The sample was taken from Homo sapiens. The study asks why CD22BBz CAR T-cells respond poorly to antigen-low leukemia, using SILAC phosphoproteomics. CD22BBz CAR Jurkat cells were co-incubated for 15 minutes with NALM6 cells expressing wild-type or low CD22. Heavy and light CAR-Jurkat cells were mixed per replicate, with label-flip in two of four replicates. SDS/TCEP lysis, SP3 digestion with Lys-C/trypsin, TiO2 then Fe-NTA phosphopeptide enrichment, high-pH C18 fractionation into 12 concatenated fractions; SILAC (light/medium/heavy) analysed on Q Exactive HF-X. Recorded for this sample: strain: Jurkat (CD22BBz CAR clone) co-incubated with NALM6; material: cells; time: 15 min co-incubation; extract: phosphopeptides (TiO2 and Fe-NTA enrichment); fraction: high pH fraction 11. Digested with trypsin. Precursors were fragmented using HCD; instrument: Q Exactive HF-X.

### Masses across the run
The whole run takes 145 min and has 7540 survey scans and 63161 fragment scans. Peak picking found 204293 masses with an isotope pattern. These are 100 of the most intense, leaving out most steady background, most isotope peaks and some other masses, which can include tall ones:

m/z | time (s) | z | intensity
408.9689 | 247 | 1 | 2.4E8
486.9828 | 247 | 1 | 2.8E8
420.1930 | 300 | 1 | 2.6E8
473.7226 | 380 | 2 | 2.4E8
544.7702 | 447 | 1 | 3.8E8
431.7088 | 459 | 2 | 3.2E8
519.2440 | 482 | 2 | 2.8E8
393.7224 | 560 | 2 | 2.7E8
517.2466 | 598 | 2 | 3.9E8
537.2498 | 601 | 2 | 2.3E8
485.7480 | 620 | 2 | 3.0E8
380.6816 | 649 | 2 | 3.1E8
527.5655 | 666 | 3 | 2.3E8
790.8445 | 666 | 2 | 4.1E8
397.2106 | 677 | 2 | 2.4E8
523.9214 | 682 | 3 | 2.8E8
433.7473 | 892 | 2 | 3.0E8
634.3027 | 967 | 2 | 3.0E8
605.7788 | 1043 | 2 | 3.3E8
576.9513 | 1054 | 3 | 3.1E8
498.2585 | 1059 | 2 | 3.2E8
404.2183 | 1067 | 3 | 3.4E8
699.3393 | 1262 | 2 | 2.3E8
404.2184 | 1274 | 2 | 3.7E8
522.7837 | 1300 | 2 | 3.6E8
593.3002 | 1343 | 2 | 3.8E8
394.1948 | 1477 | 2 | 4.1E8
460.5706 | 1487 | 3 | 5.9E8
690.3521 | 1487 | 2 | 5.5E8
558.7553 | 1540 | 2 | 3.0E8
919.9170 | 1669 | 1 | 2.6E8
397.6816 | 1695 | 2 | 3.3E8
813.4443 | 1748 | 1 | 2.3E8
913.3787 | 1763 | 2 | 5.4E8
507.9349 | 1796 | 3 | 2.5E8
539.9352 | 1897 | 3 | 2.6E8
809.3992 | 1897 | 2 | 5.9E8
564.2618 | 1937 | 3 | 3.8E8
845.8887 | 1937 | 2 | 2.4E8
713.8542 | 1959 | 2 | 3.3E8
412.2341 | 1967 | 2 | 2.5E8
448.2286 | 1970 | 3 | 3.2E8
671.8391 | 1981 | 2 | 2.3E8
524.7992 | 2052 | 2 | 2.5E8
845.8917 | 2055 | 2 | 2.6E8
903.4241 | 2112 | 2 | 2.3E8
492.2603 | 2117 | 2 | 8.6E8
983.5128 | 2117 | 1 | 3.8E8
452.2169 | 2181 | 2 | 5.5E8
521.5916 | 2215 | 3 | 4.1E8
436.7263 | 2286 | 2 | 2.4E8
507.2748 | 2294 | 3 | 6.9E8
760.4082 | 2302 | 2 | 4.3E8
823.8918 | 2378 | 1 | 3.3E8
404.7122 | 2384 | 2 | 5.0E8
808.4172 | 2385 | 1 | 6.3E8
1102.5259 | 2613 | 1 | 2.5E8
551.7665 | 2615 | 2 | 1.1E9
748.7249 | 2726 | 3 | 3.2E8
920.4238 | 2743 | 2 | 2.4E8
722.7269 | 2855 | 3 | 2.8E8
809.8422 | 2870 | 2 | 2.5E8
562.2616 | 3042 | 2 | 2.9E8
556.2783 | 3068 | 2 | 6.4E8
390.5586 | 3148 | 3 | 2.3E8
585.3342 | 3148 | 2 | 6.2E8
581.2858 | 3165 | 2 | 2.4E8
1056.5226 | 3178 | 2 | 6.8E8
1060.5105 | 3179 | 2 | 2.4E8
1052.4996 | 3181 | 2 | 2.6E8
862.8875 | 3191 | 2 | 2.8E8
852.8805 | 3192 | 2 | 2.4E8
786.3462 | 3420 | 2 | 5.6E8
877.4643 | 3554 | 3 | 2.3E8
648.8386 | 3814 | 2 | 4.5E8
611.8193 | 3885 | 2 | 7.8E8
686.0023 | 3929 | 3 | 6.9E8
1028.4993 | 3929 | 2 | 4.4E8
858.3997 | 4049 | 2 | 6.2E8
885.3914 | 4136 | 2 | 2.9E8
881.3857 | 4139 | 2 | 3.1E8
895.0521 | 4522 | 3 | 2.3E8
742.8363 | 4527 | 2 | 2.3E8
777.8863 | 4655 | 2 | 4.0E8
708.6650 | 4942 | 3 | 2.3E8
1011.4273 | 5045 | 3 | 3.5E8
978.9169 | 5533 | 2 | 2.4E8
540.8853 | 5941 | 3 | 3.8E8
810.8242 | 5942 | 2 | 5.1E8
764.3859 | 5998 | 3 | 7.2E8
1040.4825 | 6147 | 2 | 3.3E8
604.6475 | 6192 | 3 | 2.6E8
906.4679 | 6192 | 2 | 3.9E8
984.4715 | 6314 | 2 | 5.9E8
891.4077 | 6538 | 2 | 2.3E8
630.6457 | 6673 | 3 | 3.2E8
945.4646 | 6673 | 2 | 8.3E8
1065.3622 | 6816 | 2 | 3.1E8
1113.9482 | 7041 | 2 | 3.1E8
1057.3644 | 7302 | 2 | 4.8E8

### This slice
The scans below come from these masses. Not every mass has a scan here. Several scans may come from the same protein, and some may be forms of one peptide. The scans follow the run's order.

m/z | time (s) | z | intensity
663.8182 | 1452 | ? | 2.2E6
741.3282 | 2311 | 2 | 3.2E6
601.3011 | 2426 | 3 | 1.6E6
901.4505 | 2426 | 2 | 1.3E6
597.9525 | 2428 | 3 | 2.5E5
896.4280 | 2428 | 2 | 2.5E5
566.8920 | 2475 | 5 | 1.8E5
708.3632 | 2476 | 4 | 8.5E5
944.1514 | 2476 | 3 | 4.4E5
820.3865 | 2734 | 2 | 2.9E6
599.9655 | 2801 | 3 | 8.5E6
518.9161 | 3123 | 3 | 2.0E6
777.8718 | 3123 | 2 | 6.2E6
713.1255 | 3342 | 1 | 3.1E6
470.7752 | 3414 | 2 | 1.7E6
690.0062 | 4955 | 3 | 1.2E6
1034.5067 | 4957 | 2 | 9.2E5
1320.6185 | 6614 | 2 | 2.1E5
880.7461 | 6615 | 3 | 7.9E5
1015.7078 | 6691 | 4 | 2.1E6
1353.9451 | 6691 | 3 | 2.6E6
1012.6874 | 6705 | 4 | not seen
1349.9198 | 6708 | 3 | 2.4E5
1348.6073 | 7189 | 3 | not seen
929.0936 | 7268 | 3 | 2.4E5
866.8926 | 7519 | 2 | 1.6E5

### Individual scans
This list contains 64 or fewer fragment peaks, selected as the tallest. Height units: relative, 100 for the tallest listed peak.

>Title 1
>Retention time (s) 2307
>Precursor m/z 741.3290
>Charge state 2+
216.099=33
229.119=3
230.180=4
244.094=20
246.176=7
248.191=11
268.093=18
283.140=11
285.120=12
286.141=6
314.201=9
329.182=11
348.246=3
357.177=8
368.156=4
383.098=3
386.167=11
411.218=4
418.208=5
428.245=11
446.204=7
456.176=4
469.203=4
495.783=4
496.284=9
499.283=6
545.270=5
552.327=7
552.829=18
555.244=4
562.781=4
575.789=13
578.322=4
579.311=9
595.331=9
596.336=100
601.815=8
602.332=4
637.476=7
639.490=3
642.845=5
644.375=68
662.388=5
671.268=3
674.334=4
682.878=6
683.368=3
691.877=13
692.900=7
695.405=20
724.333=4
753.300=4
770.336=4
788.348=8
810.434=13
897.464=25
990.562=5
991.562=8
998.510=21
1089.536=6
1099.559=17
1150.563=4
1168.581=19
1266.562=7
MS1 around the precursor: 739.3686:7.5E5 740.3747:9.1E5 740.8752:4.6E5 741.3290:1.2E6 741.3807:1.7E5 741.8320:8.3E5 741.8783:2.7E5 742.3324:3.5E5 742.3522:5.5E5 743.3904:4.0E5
Marked peaks: y5 = 596.34, b2 = 216.10, y8 = 897.46, y9 = 998.51, y6 = 695.41, y11-H3PO4 = 1168.58, y10 = 1099.56, y7 = 810.43, b3-H3PO4 = 285.12, int PAN = 283.14, y3 = 428.25, b4-H3PO4 = 386.17, y5-NH3 = 579.31, y2 = 314.20, b8-H3PO4 = 788.35, y11 = 1266.56, int PANY = 446.20, y4 = 499.28, y3-NH3 = 411.22, b3 = 383.10
Rank 1: SQS[+79.9663]TTSDVPANYK[+4.0251]
Assignment confidence: confident, 99%

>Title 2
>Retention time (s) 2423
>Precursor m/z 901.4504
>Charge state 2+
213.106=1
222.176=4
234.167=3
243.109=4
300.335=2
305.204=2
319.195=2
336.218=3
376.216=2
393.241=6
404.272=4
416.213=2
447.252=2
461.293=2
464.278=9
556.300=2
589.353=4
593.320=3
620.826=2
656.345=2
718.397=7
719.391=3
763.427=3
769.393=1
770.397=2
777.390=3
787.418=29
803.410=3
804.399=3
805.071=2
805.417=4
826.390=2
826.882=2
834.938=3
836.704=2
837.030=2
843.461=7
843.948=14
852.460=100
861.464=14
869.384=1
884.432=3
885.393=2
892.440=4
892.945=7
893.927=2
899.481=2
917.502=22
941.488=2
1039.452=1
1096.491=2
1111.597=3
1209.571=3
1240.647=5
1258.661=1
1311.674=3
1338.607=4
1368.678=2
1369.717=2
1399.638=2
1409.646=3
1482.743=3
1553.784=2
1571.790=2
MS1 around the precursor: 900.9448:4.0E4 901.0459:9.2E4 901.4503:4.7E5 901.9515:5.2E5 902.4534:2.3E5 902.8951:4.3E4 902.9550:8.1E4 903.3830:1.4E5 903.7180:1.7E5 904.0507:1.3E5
Marked peaks: parent-H3PO4²⁺ = 852.46, b8-H3PO4 = 787.42, y10 = 917.50, y5 = 464.28, b7 = 718.40, parent-H2O²⁺+i = 892.95, y4 = 393.24, b13-H3PO4 = 1240.65, b6 = 589.35, int AGN = 243.11, y2 = 222.18, b4 = 404.27, parent-H2O²⁺ = 892.44, b13 = 1338.61, y6 = 593.32, y3 = 336.22, b12-H3PO4 = 1111.60, b12 = 1209.57, b2 = 234.17, b14 = 1409.65, b17-H3PO4²⁺ = 777.39, b16-H3PO4 = 1482.74, b14-H3PO4 = 1311.67, y8 = 763.43, b13-H3PO4²⁺ = 620.83, b3 = 305.20, b11 = 1096.49, y5-NH3 = 447.25, b10-H3PO4 = 941.49, b12-H3PO4²⁺ = 556.30, y4-NH3 = 376.22, b5 = 461.29, b14-H3PO4²⁺ = 656.35, b8 = 885.39, b17-H3PO4 = 1553.78, b17²⁺ = 826.39, y3-NH3 = 319.20
Rank 1: R[+6.0201]AAVGQES[+79.9663]PGGLEAGNAK[+4.0251]
Assignment confidence: confident, 99%

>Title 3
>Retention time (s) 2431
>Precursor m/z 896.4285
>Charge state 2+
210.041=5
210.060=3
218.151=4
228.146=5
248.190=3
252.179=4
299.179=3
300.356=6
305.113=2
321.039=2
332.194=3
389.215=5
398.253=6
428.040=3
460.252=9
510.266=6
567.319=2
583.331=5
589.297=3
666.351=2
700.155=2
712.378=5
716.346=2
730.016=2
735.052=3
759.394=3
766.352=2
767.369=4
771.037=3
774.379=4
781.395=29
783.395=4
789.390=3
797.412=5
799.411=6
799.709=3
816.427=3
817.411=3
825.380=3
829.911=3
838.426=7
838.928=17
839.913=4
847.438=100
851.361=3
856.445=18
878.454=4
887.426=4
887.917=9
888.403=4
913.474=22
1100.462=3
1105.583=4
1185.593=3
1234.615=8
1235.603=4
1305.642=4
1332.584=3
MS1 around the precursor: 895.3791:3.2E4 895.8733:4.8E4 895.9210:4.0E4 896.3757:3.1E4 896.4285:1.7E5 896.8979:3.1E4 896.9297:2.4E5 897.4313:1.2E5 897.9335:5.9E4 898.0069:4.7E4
Marked peaks: parent-H3PO4²⁺ = 847.44, b8-H3PO4 = 781.40, y10 = 913.47, parent-NH3²⁺ = 887.92, y5 = 460.25, b13-H3PO4 = 1234.62, b4 = 398.25, y4 = 389.22, b6 = 583.33, b2 = 228.15, b7 = 712.38, b17-H3PO4²⁺ = 774.38, y2 = 218.15, parent-H2O²⁺ = 887.43, b14-H3PO4 = 1305.64, b12-H3PO4 = 1105.58, b9-H3PO4 = 878.45, b13 = 1332.58, y8 = 759.39, y9 = 816.43, y3 = 332.19, y6 = 589.30, b3 = 299.18
Rank 1: RAAVGQES[+79.9663]PGGLEAGNAK
Assignment confidence: confident, 99%

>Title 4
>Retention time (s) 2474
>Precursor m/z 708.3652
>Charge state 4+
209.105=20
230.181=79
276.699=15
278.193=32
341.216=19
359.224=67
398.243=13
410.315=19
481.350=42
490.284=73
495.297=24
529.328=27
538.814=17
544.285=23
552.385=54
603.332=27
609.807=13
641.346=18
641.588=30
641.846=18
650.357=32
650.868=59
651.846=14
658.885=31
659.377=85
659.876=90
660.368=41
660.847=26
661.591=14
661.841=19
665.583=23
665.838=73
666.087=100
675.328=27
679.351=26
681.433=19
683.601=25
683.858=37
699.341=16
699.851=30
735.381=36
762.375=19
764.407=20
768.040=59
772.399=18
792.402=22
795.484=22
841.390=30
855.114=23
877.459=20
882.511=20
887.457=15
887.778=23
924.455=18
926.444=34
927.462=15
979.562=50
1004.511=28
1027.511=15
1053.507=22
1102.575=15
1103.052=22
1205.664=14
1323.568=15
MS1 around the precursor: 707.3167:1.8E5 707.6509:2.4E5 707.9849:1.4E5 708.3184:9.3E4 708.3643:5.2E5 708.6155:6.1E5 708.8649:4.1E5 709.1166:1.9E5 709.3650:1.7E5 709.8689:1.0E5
Marked peaks: y23⁴⁺+i = 666.09, y9²⁺ = 490.28, y23⁴⁺ = 665.84, int PK[+4.0251]E = 359.22, y20³⁺ = 768.04, y5 = 552.39, y9 = 979.56, y4 = 481.35, parent-H3PO4⁴⁺ = 683.86, b16²⁺ = 926.44, y2 = 278.19, y18-H3PO4²⁺ = 1004.51, b5 = 529.33, y11²⁺ = 603.33, y24⁴⁺ = 683.60, y22³⁺ = 855.11, y7 = 795.48, y19²⁺ = 1103.05, y18²⁺ = 1053.51, b16-H3PO4²⁺ = 877.46, b14-H3PO4²⁺ = 764.41, y8 = 882.51, y6 = 681.43, y6²⁺ = 341.22, y3 = 410.32, y16²⁺ = 924.46, y5²⁺ = 276.70, y20-H3PO4²⁺ = 1102.58, y23³⁺ = 887.46, y11 = 1205.66, y7²⁺ = 398.24
Rank 1: VAPK[+4.0251]EPVEETDR[+6.0201]PS[+79.9663]PEPSNEAAK[+4.0251]PR[+6.0201]
Assignment confidence: leaning, 80%
Alternative assignments: VAPK[+4.0251]EPVEET[+79.9663]DR[+6.0201]PSPEPSNEAAK[+4.0251]PR[+6.0201] (doubtful, 20%)
Localization is not certain.

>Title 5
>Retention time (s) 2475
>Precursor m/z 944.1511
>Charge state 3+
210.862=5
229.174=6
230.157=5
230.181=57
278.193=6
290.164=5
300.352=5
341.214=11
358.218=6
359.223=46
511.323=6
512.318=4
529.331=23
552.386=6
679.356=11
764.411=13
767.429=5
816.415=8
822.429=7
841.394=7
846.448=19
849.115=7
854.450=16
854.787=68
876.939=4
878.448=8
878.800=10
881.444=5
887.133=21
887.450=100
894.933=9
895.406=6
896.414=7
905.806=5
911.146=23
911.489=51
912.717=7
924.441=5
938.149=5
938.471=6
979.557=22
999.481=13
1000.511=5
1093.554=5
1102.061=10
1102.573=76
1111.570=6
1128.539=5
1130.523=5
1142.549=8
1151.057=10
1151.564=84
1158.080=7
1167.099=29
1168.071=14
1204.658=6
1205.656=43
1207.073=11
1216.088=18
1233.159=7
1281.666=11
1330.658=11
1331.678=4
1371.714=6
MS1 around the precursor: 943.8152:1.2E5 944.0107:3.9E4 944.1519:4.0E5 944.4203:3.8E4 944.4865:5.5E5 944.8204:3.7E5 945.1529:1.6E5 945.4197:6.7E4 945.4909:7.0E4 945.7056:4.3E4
Marked peaks: y23³⁺ = 887.45, y20²⁺ = 1151.56, y20-H3PO4²⁺ = 1102.57, int PK[+4.0251] = 230.18, parent-H3PO4³⁺ = 911.49, int PK[+4.0251]E = 359.22, y11 = 1205.66, y21-H3PO4²⁺ = 1167.10, b5 = 529.33, y9 = 979.56, y21²⁺ = 1216.09, b14-H3PO4²⁺ = 764.41, y23²⁺ = 1330.66, y6²⁺ = 341.21, y23-H3PO4²⁺ = 1281.67, y21-H2O²⁺ = 1207.07, y20-H2O²⁺ = 1142.55, y14²⁺ = 816.42, y22-H3PO4²⁺ = 1233.16, b5-H2O = 511.32, y5 = 552.39, y2 = 278.19, y13-H3PO4 = 1371.71, parent-NH3³⁺ = 938.47, y16²⁺ = 924.44, y14-H3PO4²⁺ = 767.43, parent-H2O³⁺ = 938.15
Rank 1: VAPK[+4.0251]EPVEETDR[+6.0201]PS[+79.9663]PEPSNEAAK[+4.0251]PR[+6.0201]
Assignment confidence: confident, 99%

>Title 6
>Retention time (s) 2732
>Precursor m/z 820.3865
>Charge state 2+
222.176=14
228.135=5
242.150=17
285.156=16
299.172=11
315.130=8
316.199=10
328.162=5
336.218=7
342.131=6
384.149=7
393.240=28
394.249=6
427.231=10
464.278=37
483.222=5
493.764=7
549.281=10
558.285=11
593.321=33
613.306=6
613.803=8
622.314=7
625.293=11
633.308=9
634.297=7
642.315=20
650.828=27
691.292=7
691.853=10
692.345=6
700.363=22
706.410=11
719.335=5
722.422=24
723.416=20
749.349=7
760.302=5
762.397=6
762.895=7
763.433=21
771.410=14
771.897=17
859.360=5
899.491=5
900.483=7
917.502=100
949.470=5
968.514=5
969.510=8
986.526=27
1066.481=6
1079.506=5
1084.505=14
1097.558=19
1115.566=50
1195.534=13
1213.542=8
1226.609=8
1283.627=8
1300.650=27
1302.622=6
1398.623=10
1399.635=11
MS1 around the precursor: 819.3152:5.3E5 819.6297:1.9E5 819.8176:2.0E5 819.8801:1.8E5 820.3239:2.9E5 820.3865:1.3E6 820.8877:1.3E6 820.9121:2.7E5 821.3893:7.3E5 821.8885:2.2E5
Against scan 2, the neutral mass is about 162.13 Da lighter. Recurring here: that scan's y2, y3, y4, y5, y6, y8 and y10. Moved by the same mass: scan 2's b4 to 242.15 (b3 here), b5 to 299.17 (b4 here), b6 to 427.23 (b5 here).
Marked peaks: y10 = 917.50, y12-H3PO4 = 1115.57, y5 = 464.28, y6 = 593.32, y4 = 393.24, y14-H3PO4²⁺ = 650.83, y14-H3PO4 = 1300.65, y11-H3PO4 = 986.53, y15-H3PO4²⁺ = 700.36, y8 = 763.43, b3 = 242.15, int VGQ = 285.16, y11 = 1084.51, y2 = 222.18, y12-H2O = 1195.53, b4 = 299.17, y7 = 706.41, b7-H3PO4 = 625.29, y12-H3PO4²⁺ = 558.29, y14+i = 1399.64, y14 = 1398.62, b5 = 427.23, y12 = 1213.54, int GQE = 315.13, y11-H3PO4²⁺ = 493.76, y13-H3PO4²⁺ = 622.31, y15²⁺ = 749.35, y10-NH3 = 900.48, y3 = 336.22, y11-H2O = 1066.48, int AVG = 228.14, b11-H3PO4 = 949.47, y10-H2O = 899.49
Rank 1: AAVGQES[+79.9663]PGGLEAGNAK[+4.0251]
Assignment confidence: confident, 99%

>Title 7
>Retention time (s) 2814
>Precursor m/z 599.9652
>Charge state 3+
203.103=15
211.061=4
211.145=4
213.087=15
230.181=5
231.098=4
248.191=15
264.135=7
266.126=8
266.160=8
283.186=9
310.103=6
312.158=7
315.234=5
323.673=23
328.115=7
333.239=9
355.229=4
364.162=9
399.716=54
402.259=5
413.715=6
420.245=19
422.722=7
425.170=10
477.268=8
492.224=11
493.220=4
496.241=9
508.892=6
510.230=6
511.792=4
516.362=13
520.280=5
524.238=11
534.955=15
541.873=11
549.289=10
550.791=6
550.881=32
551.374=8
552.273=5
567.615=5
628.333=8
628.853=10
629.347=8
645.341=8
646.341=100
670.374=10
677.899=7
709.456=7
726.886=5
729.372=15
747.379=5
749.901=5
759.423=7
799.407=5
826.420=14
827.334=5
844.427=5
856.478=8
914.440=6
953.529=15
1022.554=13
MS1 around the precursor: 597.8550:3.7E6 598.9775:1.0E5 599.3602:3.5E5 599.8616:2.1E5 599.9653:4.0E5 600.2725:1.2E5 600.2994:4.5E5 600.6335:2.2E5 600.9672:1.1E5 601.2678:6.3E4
Marked peaks: b2 = 203.10, y10²⁺ = 628.85, y11-H3PO4²⁺ = 670.37, y7 = 914.44, y6 = 799.41
Rank 1: TTSAT[+79.9663]PLK[+4.0251]DNTQQFR[+6.0201]
Assignment confidence: doubtful, 35%
Alternative assignments: something unlisted (leaning, 65%)

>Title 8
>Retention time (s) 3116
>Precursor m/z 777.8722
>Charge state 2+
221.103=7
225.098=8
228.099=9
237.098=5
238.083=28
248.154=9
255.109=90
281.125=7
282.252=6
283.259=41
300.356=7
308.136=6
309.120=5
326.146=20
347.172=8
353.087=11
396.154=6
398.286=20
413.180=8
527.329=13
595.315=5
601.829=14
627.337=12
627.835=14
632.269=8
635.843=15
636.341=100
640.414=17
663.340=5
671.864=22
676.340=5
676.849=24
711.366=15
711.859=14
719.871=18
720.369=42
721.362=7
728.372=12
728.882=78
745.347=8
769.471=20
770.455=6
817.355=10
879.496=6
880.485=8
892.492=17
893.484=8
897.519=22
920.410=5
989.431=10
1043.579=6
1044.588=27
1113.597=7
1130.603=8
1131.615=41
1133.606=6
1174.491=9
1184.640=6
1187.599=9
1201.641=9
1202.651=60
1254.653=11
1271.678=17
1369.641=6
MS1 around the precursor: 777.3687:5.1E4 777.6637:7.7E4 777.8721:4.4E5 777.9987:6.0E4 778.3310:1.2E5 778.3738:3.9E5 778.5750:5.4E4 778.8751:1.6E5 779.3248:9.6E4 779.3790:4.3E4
Marked peaks: y11-H3PO4²⁺ = 636.34, b3-H3PO4 = 255.11, parent-H3PO4²⁺ = 728.88, y10 = 1202.65, y9 = 1131.62, y2 = 283.26, y8 = 1044.59, y12-H3PO4²⁺ = 671.86, y7 = 897.52, y3 = 398.29, b4-H3PO4 = 326.15, y5 = 640.41, y11-H3PO4 = 1271.68, y10²⁺ = 601.83, y4 = 527.33, b3 = 353.09, b8-H3PO4 = 817.36, int DK[+4.0251] = 248.15, y7-NH3 = 880.49, b5-H3PO4 = 413.18, y9-H2O = 1113.60, y10-H2O = 1184.64, y11 = 1369.64
Rank 1: NAS[+79.9663]ASFQELEDK[+4.0251]K[+4.0251]
Assignment confidence: confident, 99%

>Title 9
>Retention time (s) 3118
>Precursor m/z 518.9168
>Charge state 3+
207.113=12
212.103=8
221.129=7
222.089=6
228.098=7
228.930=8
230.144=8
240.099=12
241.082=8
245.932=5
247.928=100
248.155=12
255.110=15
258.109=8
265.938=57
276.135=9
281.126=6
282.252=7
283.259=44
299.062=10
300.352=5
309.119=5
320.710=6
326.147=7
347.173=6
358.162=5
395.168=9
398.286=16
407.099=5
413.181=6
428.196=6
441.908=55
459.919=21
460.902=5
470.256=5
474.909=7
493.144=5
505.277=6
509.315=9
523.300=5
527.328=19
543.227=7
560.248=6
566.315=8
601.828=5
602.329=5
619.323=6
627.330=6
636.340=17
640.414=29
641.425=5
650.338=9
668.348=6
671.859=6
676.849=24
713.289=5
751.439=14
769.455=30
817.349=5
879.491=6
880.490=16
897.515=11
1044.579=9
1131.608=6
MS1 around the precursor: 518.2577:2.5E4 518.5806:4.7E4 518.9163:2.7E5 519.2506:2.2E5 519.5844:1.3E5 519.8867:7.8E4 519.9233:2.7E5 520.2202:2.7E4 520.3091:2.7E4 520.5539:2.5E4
The same neutral mass as scan 8, at another charge and at about the same time. Recurring here: scan 8's y2, y3, y4, y5, y7, y8, y9 and y10²⁺.
Marked peaks: y2 = 283.26, y6 = 769.46, y5 = 640.41, y4 = 527.33, y11-H3PO4²⁺ = 636.34, y7-NH3 = 880.49, y3 = 398.29, b3-H3PO4 = 255.11, y6-H2O = 751.44, y7 = 897.52, y8 = 1044.58, y4-H2O = 509.32, y9²⁺ = 566.32, b4-H3PO4 = 326.15, y9 = 1131.61, b5-H3PO4 = 413.18, b6-H3PO4 = 560.25, y12-H3PO4²⁺ = 671.86, y7-H2O = 879.49, y5²⁺ = 320.71, b5-H2O = 493.14, y10²⁺+i = 602.33, b4-NH3 = 407.10, int LED = 358.16, y10²⁺ = 601.83, b8-H3PO4 = 817.35
Rank 1: NAS[+79.9663]ASFQELEDK[+4.0251]K[+4.0251]
Assignment confidence: confident, 99%

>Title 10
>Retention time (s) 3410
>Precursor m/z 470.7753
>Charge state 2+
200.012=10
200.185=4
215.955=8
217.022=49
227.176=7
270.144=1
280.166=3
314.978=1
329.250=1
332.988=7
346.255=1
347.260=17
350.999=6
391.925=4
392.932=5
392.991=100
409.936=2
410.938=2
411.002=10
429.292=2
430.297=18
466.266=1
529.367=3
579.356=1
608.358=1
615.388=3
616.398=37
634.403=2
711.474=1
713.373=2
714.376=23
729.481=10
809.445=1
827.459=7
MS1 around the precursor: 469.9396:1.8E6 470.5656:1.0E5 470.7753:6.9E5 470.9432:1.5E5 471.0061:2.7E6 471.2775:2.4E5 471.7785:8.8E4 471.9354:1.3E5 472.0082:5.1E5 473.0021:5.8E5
Marked peaks: y6-H3PO4 = 616.40, y6 = 714.38, y4-H3PO4 = 430.30, y3 = 347.26, y7-H3PO4 = 729.48, b2 = 227.18, y7 = 827.46, y5-H3PO4 = 529.37, y3-H2O = 329.25, y7-H2O = 809.45
Rank 1: IISVT[+79.9663]PVK[+4.0251]
Assignment confidence: fairly confident, 90%
Alternative assignments: IIS[+79.9663]VTPVK[+4.0251] (doubtful, 5%)
Localization is not certain.

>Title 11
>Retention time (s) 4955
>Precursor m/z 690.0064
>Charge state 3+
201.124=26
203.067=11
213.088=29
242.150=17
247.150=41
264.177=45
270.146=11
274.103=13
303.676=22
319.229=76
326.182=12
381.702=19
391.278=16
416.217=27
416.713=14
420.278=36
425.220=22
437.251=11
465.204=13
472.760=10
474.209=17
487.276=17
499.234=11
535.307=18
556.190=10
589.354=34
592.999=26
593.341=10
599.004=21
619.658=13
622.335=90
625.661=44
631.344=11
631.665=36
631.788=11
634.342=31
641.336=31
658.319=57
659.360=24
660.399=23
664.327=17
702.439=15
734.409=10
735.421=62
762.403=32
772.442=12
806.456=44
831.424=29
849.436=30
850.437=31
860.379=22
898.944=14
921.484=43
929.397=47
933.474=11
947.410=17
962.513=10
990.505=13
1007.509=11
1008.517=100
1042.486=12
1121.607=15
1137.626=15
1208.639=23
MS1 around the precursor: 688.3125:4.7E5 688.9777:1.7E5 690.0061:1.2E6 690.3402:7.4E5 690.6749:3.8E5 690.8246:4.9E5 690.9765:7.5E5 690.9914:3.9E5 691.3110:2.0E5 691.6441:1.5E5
Marked peaks: y10 = 1008.52, y6 = 622.34, y3 = 319.23, y7 = 735.42, b8-H2O = 929.40, b2 = 264.18, y8 = 806.46, y9 = 921.48, b2-NH3 = 247.15, y4 = 420.28, b7-H3PO4 = 762.40, b6-H3PO4 = 634.34, b8-H3PO4+i = 850.44, b8-H3PO4 = 849.44, int QSLS = 416.22, int SL = 201.12, y12 = 1208.64, b7 = 860.38, b8-H3PO4²⁺ = 425.22, b7-H3PO4²⁺ = 381.70, y5 = 535.31, b8²⁺ = 474.21, b5-H3PO4 = 487.28, b8 = 947.41, y11 = 1121.61, b8-H2O²⁺ = 465.20, y10-H2O = 990.51, int SDA = 274.10, b9-H2O = 1042.49, int SD = 203.07, int TPA = 270.15, b9-H3PO4 = 962.51
Rank 1: TR[+6.0201]PGS[+79.9663]FQSLSDALSDTPAK[+4.0251]
Assignment confidence: confident, 99%

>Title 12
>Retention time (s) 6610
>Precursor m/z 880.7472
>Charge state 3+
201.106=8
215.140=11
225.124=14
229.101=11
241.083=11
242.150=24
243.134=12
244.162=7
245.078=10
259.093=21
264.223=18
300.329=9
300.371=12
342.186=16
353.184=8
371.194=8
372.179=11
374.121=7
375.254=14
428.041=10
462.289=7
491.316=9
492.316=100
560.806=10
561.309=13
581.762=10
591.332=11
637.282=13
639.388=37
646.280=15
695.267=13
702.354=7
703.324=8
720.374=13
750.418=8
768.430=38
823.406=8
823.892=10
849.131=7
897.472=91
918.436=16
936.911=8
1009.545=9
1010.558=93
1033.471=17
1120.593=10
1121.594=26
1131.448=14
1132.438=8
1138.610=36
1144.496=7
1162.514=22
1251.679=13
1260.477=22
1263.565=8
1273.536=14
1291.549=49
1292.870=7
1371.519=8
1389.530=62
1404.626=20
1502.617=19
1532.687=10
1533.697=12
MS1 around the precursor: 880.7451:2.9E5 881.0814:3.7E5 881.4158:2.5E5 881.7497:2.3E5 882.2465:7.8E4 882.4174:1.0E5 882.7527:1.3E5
Marked peaks: y4 = 492.32, y8 = 1010.56, y7 = 897.47, b11 = 1389.53, b11-H3PO4 = 1291.55, y6 = 768.43, y5 = 639.39, y9 = 1138.61, y9-NH3 = 1121.59, int LQ = 242.15, b10 = 1260.48, b10-H3PO4 = 1162.51, int EE = 259.09, b12-H3PO4 = 1404.63, b12 = 1502.62, y2 = 264.22, b9-H3PO4 = 1033.47, b8-H3PO4 = 918.44, int PML = 342.19, b11-H3PO4²⁺ = 646.28, int EL-H2O = 225.12, b3 = 375.25, b9 = 1131.45, b6 = 720.37, y9-H2O²⁺+i = 561.31, b11²⁺ = 695.27, b13-H3PO4+i = 1533.70, int EL = 243.13, int EEL = 372.18, int PM = 229.10, b5 = 591.33, int EE-H2O = 241.08, int EL-CO = 215.14, y9-H2O²⁺ = 560.81, y9-H2O = 1120.59, b13-H3PO4 = 1532.69, b10-H3PO4²⁺ = 581.76, int ED = 245.08, int ELQ = 371.19, b15²⁺ = 936.91, b11-H2O = 1371.52, int ELQ-H2O = 353.18, y6-H2O = 750.42, int PM-CO = 201.11, b2-H2O = 244.16, int EDE = 374.12, b4 = 462.29
Rank 1: K[+4.0251]ELSEES[+79.9663]EDEELQLEEFPMLK[+4.0251]
Assignment confidence: confident, 99%

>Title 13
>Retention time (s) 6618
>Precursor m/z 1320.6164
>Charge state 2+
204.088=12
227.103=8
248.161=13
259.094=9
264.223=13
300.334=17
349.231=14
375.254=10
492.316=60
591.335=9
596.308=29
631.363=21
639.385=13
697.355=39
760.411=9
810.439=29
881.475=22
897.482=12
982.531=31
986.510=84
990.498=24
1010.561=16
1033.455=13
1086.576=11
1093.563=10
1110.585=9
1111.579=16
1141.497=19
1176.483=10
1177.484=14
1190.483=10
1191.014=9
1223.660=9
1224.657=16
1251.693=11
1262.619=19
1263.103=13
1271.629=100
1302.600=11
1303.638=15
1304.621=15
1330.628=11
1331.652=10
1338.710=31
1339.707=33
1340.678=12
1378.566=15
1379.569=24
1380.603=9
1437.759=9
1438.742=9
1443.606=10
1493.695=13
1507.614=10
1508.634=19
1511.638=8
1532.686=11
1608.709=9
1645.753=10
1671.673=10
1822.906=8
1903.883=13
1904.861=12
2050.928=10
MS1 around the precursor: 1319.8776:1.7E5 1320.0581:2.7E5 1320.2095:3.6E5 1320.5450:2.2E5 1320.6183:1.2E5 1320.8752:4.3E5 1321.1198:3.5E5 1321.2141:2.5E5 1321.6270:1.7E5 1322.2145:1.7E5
Same neutral mass as scan 12, in a different charge state and at about the same time. The peaks in common include that scan's b3, b5, y2, y4, y5, y7 and y8.
Marked peaks: parent-H3PO4²⁺ = 1271.63, y4 = 492.32, y8 = 1010.56, b9-H3PO4 = 1033.46, y5 = 639.39, b16-H3PO4 = 1903.88, y2 = 264.22, y7 = 897.48, b13-H3PO4 = 1532.69, y10 = 1251.69, b3 = 375.25, b14-H3PO4 = 1645.75, b17-H3PO4 = 2050.93, b5 = 591.34, y15-H3PO4 = 1822.91
Rank 1: K[+4.0251]ELSEES[+79.9663]EDEELQLEEFPMLK[+4.0251]
Assignment confidence: fairly confident, 85%
Alternative assignments: K[+4.0251]ELS[+79.9663]EESEDEELQLEEFPMLK[+4.0251] (doubtful, 15%)
Localization is not certain.

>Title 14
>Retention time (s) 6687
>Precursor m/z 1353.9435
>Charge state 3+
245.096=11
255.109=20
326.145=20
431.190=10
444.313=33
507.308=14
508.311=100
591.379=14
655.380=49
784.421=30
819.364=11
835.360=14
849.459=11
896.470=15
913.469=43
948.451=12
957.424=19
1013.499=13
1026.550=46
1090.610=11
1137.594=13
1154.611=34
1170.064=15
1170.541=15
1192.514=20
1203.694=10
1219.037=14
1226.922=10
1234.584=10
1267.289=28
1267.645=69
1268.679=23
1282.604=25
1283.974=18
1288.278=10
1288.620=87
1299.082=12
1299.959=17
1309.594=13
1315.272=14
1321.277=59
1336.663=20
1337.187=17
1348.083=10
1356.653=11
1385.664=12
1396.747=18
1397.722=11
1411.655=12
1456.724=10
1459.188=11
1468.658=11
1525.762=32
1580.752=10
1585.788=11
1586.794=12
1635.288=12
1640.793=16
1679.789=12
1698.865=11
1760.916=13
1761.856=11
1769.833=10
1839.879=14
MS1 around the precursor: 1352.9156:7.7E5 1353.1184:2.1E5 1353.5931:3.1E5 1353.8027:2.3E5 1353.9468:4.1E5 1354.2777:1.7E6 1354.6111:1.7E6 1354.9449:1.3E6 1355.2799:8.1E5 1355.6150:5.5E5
Marked peaks: y4 = 508.31, parent-H3PO4³⁺ = 1321.28, y5 = 655.38, y8 = 1026.55, y7 = 913.47, y9 = 1154.61, y4-CH4SO = 444.31, y12 = 1525.76, y6 = 784.42, b4-H2O = 326.15, b3-H2O = 255.11, b11 = 1192.51, y11 = 1396.75, y13 = 1640.79, b8 = 835.36, b21-H3PO4²⁺ = 1219.04, y5-CH4SO = 591.38, y9-NH3 = 1137.59, b18-H3PO4²⁺ = 1013.50, y22-H3PO4²⁺ = 1385.66, b9 = 948.45, b14+i = 1586.79, b25-H3PO4²⁺ = 1468.66, b15 = 1698.87, int PM[+15.9949] = 245.10, y9-CH4SO = 1090.61, b14 = 1585.79, y14 = 1769.83, b5 = 431.19, y10-CH4SO = 1203.69, b23-H3PO4²⁺ = 1348.08, b13 = 1456.72
Rank 1: NASASFQELEDK[+4.0251]K[+4.0251]ELS[+79.9663]EES[+79.9663]EDEELQLEEFPM[+15.9949]LK[+4.0251]
Assignment confidence: confident, 99%

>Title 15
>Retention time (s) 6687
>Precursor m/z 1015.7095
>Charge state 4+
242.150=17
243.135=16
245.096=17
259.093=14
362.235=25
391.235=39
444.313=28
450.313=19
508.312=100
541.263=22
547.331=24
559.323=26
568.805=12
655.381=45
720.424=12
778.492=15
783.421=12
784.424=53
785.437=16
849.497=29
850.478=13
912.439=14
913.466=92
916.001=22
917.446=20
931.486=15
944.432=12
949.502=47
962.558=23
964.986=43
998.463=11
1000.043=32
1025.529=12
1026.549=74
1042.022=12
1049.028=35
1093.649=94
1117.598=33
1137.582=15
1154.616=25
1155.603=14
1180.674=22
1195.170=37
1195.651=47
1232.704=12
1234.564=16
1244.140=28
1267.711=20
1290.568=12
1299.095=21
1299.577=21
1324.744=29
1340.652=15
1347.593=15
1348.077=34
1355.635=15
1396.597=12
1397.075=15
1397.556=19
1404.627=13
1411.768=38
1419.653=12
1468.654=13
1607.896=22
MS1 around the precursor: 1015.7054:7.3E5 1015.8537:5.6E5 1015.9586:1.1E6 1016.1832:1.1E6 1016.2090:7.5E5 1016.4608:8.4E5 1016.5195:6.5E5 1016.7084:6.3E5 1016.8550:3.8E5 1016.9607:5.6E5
Marked peaks: y4 = 508.31, y7 = 913.47, y8 = 1026.55, y6 = 784.42, y5 = 655.38, b23-H3PO4²⁺ = 1348.08, y4-CH4SO = 444.31, y9 = 1154.62, y8-CH4SO = 962.56, y10 = 1267.71, b23²⁺ = 1397.08, y9-NH3 = 1137.58, b25-H3PO4²⁺ = 1468.65, b24-H3PO4²⁺ = 1404.63, y9-H2O²⁺ = 568.81, y6-CH4SO = 720.42
Rank 1: NAS[+79.9663]AS[+79.9663]FQELEDK[+4.0251]K[+4.0251]ELSEESEDEELQLEEFPM[+15.9949]LK[+4.0251]
Assignment confidence: doubtful, 15%
Alternative assignments: NAS[+79.9663]ASFQELEDK[+4.0251]K[+4.0251]ELS[+79.9663]EESEDEELQLEEFPM[+15.9949]LK[+4.0251] (doubtful, 15%); NASAS[+79.9663]FQELEDK[+4.0251]K[+4.0251]ELS[+79.9663]EESEDEELQLEEFPM[+15.9949]LK[+4.0251] (doubtful, 15%); NAS[+79.9663]ASFQELEDK[+4.0251]K[+4.0251]ELSEES[+79.9663]EDEELQLEEFPM[+15.9949]LK[+4.0251] (doubtful, 5%); something unlisted (tentative, 50%)
Localization is not certain.

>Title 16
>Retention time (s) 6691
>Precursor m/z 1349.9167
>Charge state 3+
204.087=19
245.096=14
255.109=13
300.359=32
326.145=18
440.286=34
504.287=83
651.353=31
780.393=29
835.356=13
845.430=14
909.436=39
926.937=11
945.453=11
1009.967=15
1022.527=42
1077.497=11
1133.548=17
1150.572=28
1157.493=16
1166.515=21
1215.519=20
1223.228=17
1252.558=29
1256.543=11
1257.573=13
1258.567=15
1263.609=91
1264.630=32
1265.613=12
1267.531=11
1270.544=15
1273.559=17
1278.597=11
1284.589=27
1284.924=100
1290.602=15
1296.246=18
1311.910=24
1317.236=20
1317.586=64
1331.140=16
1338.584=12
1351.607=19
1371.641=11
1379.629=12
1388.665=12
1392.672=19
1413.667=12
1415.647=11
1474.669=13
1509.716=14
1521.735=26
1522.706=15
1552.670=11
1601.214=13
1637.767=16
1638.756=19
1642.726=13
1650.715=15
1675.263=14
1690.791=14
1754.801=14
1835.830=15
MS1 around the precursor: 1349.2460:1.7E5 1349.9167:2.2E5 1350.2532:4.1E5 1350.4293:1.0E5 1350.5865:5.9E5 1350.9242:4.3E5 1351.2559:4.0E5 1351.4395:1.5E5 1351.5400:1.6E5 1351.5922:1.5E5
Marked peaks: y4 = 504.29, y8 = 1022.53, y7 = 909.44, y4-CH4SO = 440.29, y5 = 651.35, y6 = 780.39, y9 = 1150.57, y12 = 1521.74, parent-H3PO4³⁺ = 1317.24, b4-H2O = 326.15, y9-NH3 = 1133.55, b20-H3PO4²⁺ = 1157.49, b3-H2O = 255.11, b8 = 835.36, y22-H3PO4²⁺ = 1379.63, b10 = 1077.50
Rank 1: NASASFQELEDKKELS[+79.9663]EES[+79.9663]EDEELQLEEFPM[+15.9949]LK
Assignment confidence: leaning, 70%
Alternative assignments: NAS[+79.9663]AS[+79.9663]FQELEDKKELSEESEDEELQLEEFPM[+15.9949]LK (doubtful, 10%); NAS[+79.9663]ASFQELEDKKELS[+79.9663]EESEDEELQLEEFPM[+15.9949]LK (doubtful, 5%); something unlisted (doubtful, 15%)
Localization is not certain.

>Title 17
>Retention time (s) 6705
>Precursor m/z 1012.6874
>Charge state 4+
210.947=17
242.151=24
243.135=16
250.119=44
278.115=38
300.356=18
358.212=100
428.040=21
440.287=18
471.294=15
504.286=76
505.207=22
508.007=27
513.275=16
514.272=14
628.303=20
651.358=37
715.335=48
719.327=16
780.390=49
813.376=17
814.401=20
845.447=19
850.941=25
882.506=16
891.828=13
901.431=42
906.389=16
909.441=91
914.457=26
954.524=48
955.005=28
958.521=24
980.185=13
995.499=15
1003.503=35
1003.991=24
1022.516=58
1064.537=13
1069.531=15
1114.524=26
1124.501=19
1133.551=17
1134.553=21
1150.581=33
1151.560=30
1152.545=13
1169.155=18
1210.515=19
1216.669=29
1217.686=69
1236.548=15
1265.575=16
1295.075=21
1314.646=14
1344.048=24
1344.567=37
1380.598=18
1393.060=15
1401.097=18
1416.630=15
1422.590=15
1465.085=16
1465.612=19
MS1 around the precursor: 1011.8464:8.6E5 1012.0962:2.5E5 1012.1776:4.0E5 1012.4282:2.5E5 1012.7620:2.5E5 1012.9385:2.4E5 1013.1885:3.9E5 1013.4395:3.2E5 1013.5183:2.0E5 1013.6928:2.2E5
Marked peaks: y7 = 909.44, y4 = 504.29, y8 = 1022.52, y6 = 780.39, y5 = 651.36, y9 = 1150.58, y8-CH4SO = 958.52, b23-H3PO4²⁺ = 1344.05, y9-NH3+i = 1134.55, y7-CH4SO = 845.45, y4-CH4SO = 440.29, y9-NH3 = 1133.55, b23²⁺ = 1393.06
Rank 1: NAS[+79.9663]AS[+79.9663]FQELEDKKELSEESEDEELQLEEFPM[+15.9949]LK
Assignment confidence: doubtful, 15%
Alternative assignments: NASAS[+79.9663]FQELEDKKELS[+79.9663]EESEDEELQLEEFPM[+15.9949]LK (doubtful, 15%); NAS[+79.9663]ASFQELEDKKELS[+79.9663]EESEDEELQLEEFPM[+15.9949]LK (doubtful, 15%); NASAS[+79.9663]FQELEDKKELSEES[+79.9663]EDEELQLEEFPM[+15.9949]LK (doubtful, 5%); something unlisted (tentative, 50%)
Localization is not certain.

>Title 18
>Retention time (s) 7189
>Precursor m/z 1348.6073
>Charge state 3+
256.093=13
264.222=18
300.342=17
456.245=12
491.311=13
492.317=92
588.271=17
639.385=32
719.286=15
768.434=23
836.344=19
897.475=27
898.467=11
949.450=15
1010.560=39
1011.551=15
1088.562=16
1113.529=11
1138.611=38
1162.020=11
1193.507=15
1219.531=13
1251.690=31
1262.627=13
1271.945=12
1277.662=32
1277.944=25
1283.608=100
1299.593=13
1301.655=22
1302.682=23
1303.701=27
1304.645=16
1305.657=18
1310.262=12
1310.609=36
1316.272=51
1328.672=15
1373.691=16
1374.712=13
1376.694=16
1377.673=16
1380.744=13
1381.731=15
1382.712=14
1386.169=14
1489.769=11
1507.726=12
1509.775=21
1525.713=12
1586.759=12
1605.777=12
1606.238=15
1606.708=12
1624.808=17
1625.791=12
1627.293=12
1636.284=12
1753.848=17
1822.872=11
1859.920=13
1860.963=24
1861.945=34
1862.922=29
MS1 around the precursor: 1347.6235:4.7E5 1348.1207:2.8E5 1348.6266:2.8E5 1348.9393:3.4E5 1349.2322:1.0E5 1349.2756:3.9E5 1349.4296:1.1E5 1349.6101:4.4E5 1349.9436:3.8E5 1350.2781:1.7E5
Marked peaks: y4 = 492.32, y8 = 1010.56, y9 = 1138.61, y5 = 639.39, y10 = 1251.69, y7 = 897.48, y6 = 768.43, y12 = 1509.78, y2 = 264.22, y13 = 1624.81, y14 = 1753.85, y22-H2O²⁺ = 1377.67, y11 = 1380.74, b3-NH3 = 256.09, y15-H3PO4 = 1822.87
Rank 1: NASAS[+79.9663]FQELEDK[+4.0251]K[+4.0251]ELSEES[+79.9663]EDEELQLEEFPMLK[+4.0251]
Assignment confidence: doubtful, 30%
Alternative assignments: NASAS[+79.9663]FQELEDK[+4.0251]K[+4.0251]ELS[+79.9663]EESEDEELQLEEFPMLK[+4.0251] (doubtful, 30%); NASASFQELEDK[+4.0251]K[+4.0251]ELS[+79.9663]EES[+79.9663]EDEELQLEEFPMLK[+4.0251] (doubtful, 10%); NAS[+79.9663]ASFQELEDK[+4.0251]K[+4.0251]ELSEES[+79.9663]EDEELQLEEFPMLK[+4.0251] (doubtful, 5%); something unlisted (doubtful, 25%)
Localization is not certain.

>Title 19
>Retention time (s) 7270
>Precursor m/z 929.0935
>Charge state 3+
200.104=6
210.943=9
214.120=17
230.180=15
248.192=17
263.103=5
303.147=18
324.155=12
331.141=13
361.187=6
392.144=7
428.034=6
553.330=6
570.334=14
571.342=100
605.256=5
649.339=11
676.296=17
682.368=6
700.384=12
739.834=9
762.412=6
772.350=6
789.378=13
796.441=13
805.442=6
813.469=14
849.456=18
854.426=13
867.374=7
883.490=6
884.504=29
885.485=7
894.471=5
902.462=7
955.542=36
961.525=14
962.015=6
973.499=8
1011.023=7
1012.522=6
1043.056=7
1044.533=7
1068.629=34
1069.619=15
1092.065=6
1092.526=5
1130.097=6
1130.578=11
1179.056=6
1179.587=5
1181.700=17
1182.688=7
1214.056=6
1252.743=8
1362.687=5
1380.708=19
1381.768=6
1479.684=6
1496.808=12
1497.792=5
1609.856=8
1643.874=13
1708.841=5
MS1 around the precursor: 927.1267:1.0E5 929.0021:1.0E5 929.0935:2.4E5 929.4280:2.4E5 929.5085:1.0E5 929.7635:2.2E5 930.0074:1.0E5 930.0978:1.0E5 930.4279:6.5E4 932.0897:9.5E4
Marked peaks: y12-H3PO4 = 1380.71, y7 = 849.46, y17-H3PO4²⁺ = 961.53, y14²⁺ = 854.43, b3-H3PO4 = 331.14, y5 = 649.34, y12²⁺ = 739.83, y14-H3PO4 = 1609.86, y15-NH3²⁺ = 902.46, b8-H3PO4 = 867.37, y18-H3PO4²⁺ = 1043.06, y14-H3PO4²⁺ = 805.44, y20-H3PO4²⁺ = 1130.10, y8 = 1012.52, y18²⁺ = 1092.07, y6 = 762.41, y20²⁺ = 1179.06
Rank 1: NS[+79.9663]FSSYAQLPK[+4.0251]PTS[+79.9663]TYSLSSFFR[+6.0201]
Assignment confidence: doubtful, 35%
Alternative assignments: NS[+79.9663]FSSYAQLPK[+4.0251]PT[+79.9663]STYSLSSFFR[+6.0201] (doubtful, 20%); NS[+79.9663]FSSYAQLPK[+4.0251]PTST[+79.9663]YSLSSFFR[+6.0201] (doubtful, 15%); NSFSS[+79.9663]YAQLPK[+4.0251]PTS[+79.9663]TYSLSSFFR[+6.0201] (doubtful, 5%); something unlisted (doubtful, 25%)
Localization is not certain.

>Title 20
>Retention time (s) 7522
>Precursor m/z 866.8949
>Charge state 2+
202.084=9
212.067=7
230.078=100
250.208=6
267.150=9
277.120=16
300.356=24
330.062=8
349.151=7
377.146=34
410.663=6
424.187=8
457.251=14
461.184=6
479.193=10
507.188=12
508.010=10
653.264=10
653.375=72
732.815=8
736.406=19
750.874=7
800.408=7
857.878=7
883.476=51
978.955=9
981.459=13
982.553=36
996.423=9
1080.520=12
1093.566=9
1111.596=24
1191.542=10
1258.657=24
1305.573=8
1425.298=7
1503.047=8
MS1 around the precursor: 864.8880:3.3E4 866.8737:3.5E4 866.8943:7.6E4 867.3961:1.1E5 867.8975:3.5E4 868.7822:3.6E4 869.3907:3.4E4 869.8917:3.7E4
Marked peaks: b2 = 230.08, y5 = 653.38, y7-H3PO4 = 883.48, y8-H3PO4 = 982.55, b3 = 377.15, y9-H3PO4 = 1111.60, y10-H3PO4 = 1258.66, y6-H3PO4 = 736.41, int FE = 277.12, y3 = 457.25, y7 = 981.46, y8 = 1080.52, b4-NH3 = 507.19, b5 = 653.26, y9-H2O = 1191.54, a2 = 202.08, int FFE = 424.19, parent-H2O²⁺ = 857.88, b2-H2O = 212.07, a3 = 349.15
Rank 1: DNFFEVFT[+79.9663]PVFER[+6.0201]
Assignment confidence: confident, 99%

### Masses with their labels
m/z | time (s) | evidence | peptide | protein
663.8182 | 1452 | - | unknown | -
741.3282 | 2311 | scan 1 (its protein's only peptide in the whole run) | SQS[+79.9663]TTSDVPANYK[+4.0251] | TBC1D22B (rests on one peptide)
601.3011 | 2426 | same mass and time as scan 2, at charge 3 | R[+6.0201]AAVGQES[+79.9663]PGGLEAGNAK[+4.0251] | PDS5A
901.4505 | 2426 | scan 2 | R[+6.0201]AAVGQES[+79.9663]PGGLEAGNAK[+4.0251] | PDS5A
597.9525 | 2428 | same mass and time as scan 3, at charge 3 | RAAVGQES[+79.9663]PGGLEAGNAK | PDS5A
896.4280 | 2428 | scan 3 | RAAVGQES[+79.9663]PGGLEAGNAK | PDS5A
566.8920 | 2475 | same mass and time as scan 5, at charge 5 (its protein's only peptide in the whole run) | VAPK[+4.0251]EPVEETDR[+6.0201]PS[+79.9663]PEPSNEAAK[+4.0251]PR[+6.0201] | OGFRL1 (rests on one peptide)
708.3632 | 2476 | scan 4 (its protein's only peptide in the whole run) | VAPK[+4.0251]EPVEETDR[+6.0201]PS[+79.9663]PEPSNEAAK[+4.0251]PR[+6.0201] (site uncertain) | OGFRL1 (rests on one peptide)
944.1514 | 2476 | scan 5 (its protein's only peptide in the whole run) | VAPK[+4.0251]EPVEETDR[+6.0201]PS[+79.9663]PEPSNEAAK[+4.0251]PR[+6.0201] | OGFRL1 (rests on one peptide)
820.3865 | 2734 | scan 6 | AAVGQES[+79.9663]PGGLEAGNAK[+4.0251] | PDS5A
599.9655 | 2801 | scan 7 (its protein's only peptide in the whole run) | TTSAT[+79.9663]PLK[+4.0251]DNTQQFR[+6.0201] (only a guess) | NPAT, if the peptide is right (rests on one peptide)
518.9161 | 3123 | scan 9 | NAS[+79.9663]ASFQELEDK[+4.0251]K[+4.0251] | DNAJC2
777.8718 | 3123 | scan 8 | NAS[+79.9663]ASFQELEDK[+4.0251]K[+4.0251] | DNAJC2
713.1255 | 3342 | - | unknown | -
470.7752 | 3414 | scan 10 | IISVT[+79.9663]PVK[+4.0251] (site uncertain) | PDS5A
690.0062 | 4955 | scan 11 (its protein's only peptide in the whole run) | TR[+6.0201]PGS[+79.9663]FQSLSDALSDTPAK[+4.0251] | VIPAS39 (rests on one peptide)
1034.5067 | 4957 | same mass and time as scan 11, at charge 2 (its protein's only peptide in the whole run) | TR[+6.0201]PGS[+79.9663]FQSLSDALSDTPAK[+4.0251] | VIPAS39 (rests on one peptide)
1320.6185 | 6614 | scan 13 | K[+4.0251]ELSEES[+79.9663]EDEELQLEEFPMLK[+4.0251] (site uncertain) | DNAJC2
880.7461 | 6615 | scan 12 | K[+4.0251]ELSEES[+79.9663]EDEELQLEEFPMLK[+4.0251] | DNAJC2
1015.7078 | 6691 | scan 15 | NAS[+79.9663]AS[+79.9663]FQELEDK[+4.0251]K[+4.0251]ELSEESEDEELQLEEFPM[+15.9949]LK[+4.0251] (only a guess) | DNAJC2, if the peptide is right
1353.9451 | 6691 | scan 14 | NASASFQELEDK[+4.0251]K[+4.0251]ELS[+79.9663]EES[+79.9663]EDEELQLEEFPM[+15.9949]LK[+4.0251] | DNAJC2
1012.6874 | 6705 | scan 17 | NAS[+79.9663]AS[+79.9663]FQELEDKKELSEESEDEELQLEEFPM[+15.9949]LK (only a guess) | DNAJC2, if the peptide is right
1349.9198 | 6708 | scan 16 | NASASFQELEDKKELS[+79.9663]EES[+79.9663]EDEELQLEEFPM[+15.9949]LK (site uncertain) | DNAJC2
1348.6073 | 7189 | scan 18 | NASAS[+79.9663]FQELEDK[+4.0251]K[+4.0251]ELSEES[+79.9663]EDEELQLEEFPMLK[+4.0251] (only a guess) | DNAJC2, if the peptide is right
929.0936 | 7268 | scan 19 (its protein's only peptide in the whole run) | NS[+79.9663]FSSYAQLPK[+4.0251]PTS[+79.9663]TYSLSSFFR[+6.0201] (only a guess) | VIPAS39, if the peptide is right (rests on one peptide)
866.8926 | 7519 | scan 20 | DNFFEVFT[+79.9663]PVFER[+6.0201] | DNAJC2

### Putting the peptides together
- Scans 2, 3, 6 and 10: 3 peptides of Sister chromatid cohesion protein PDS5 homolog A (PDS5A, Q29RF7). These scans cover residues 1204-1211 and 1298-1315 of its 1337 residues.
- Scans 8, 9, 12, 13, 14, 16 and 20: 4 peptides of DnaJ homolog subfamily C member 2 (DNAJC2, Q99543). These scans cover residues 45-77 and 176-188 of its 621 residues. Scans 15, 17 and 18 may belong here too.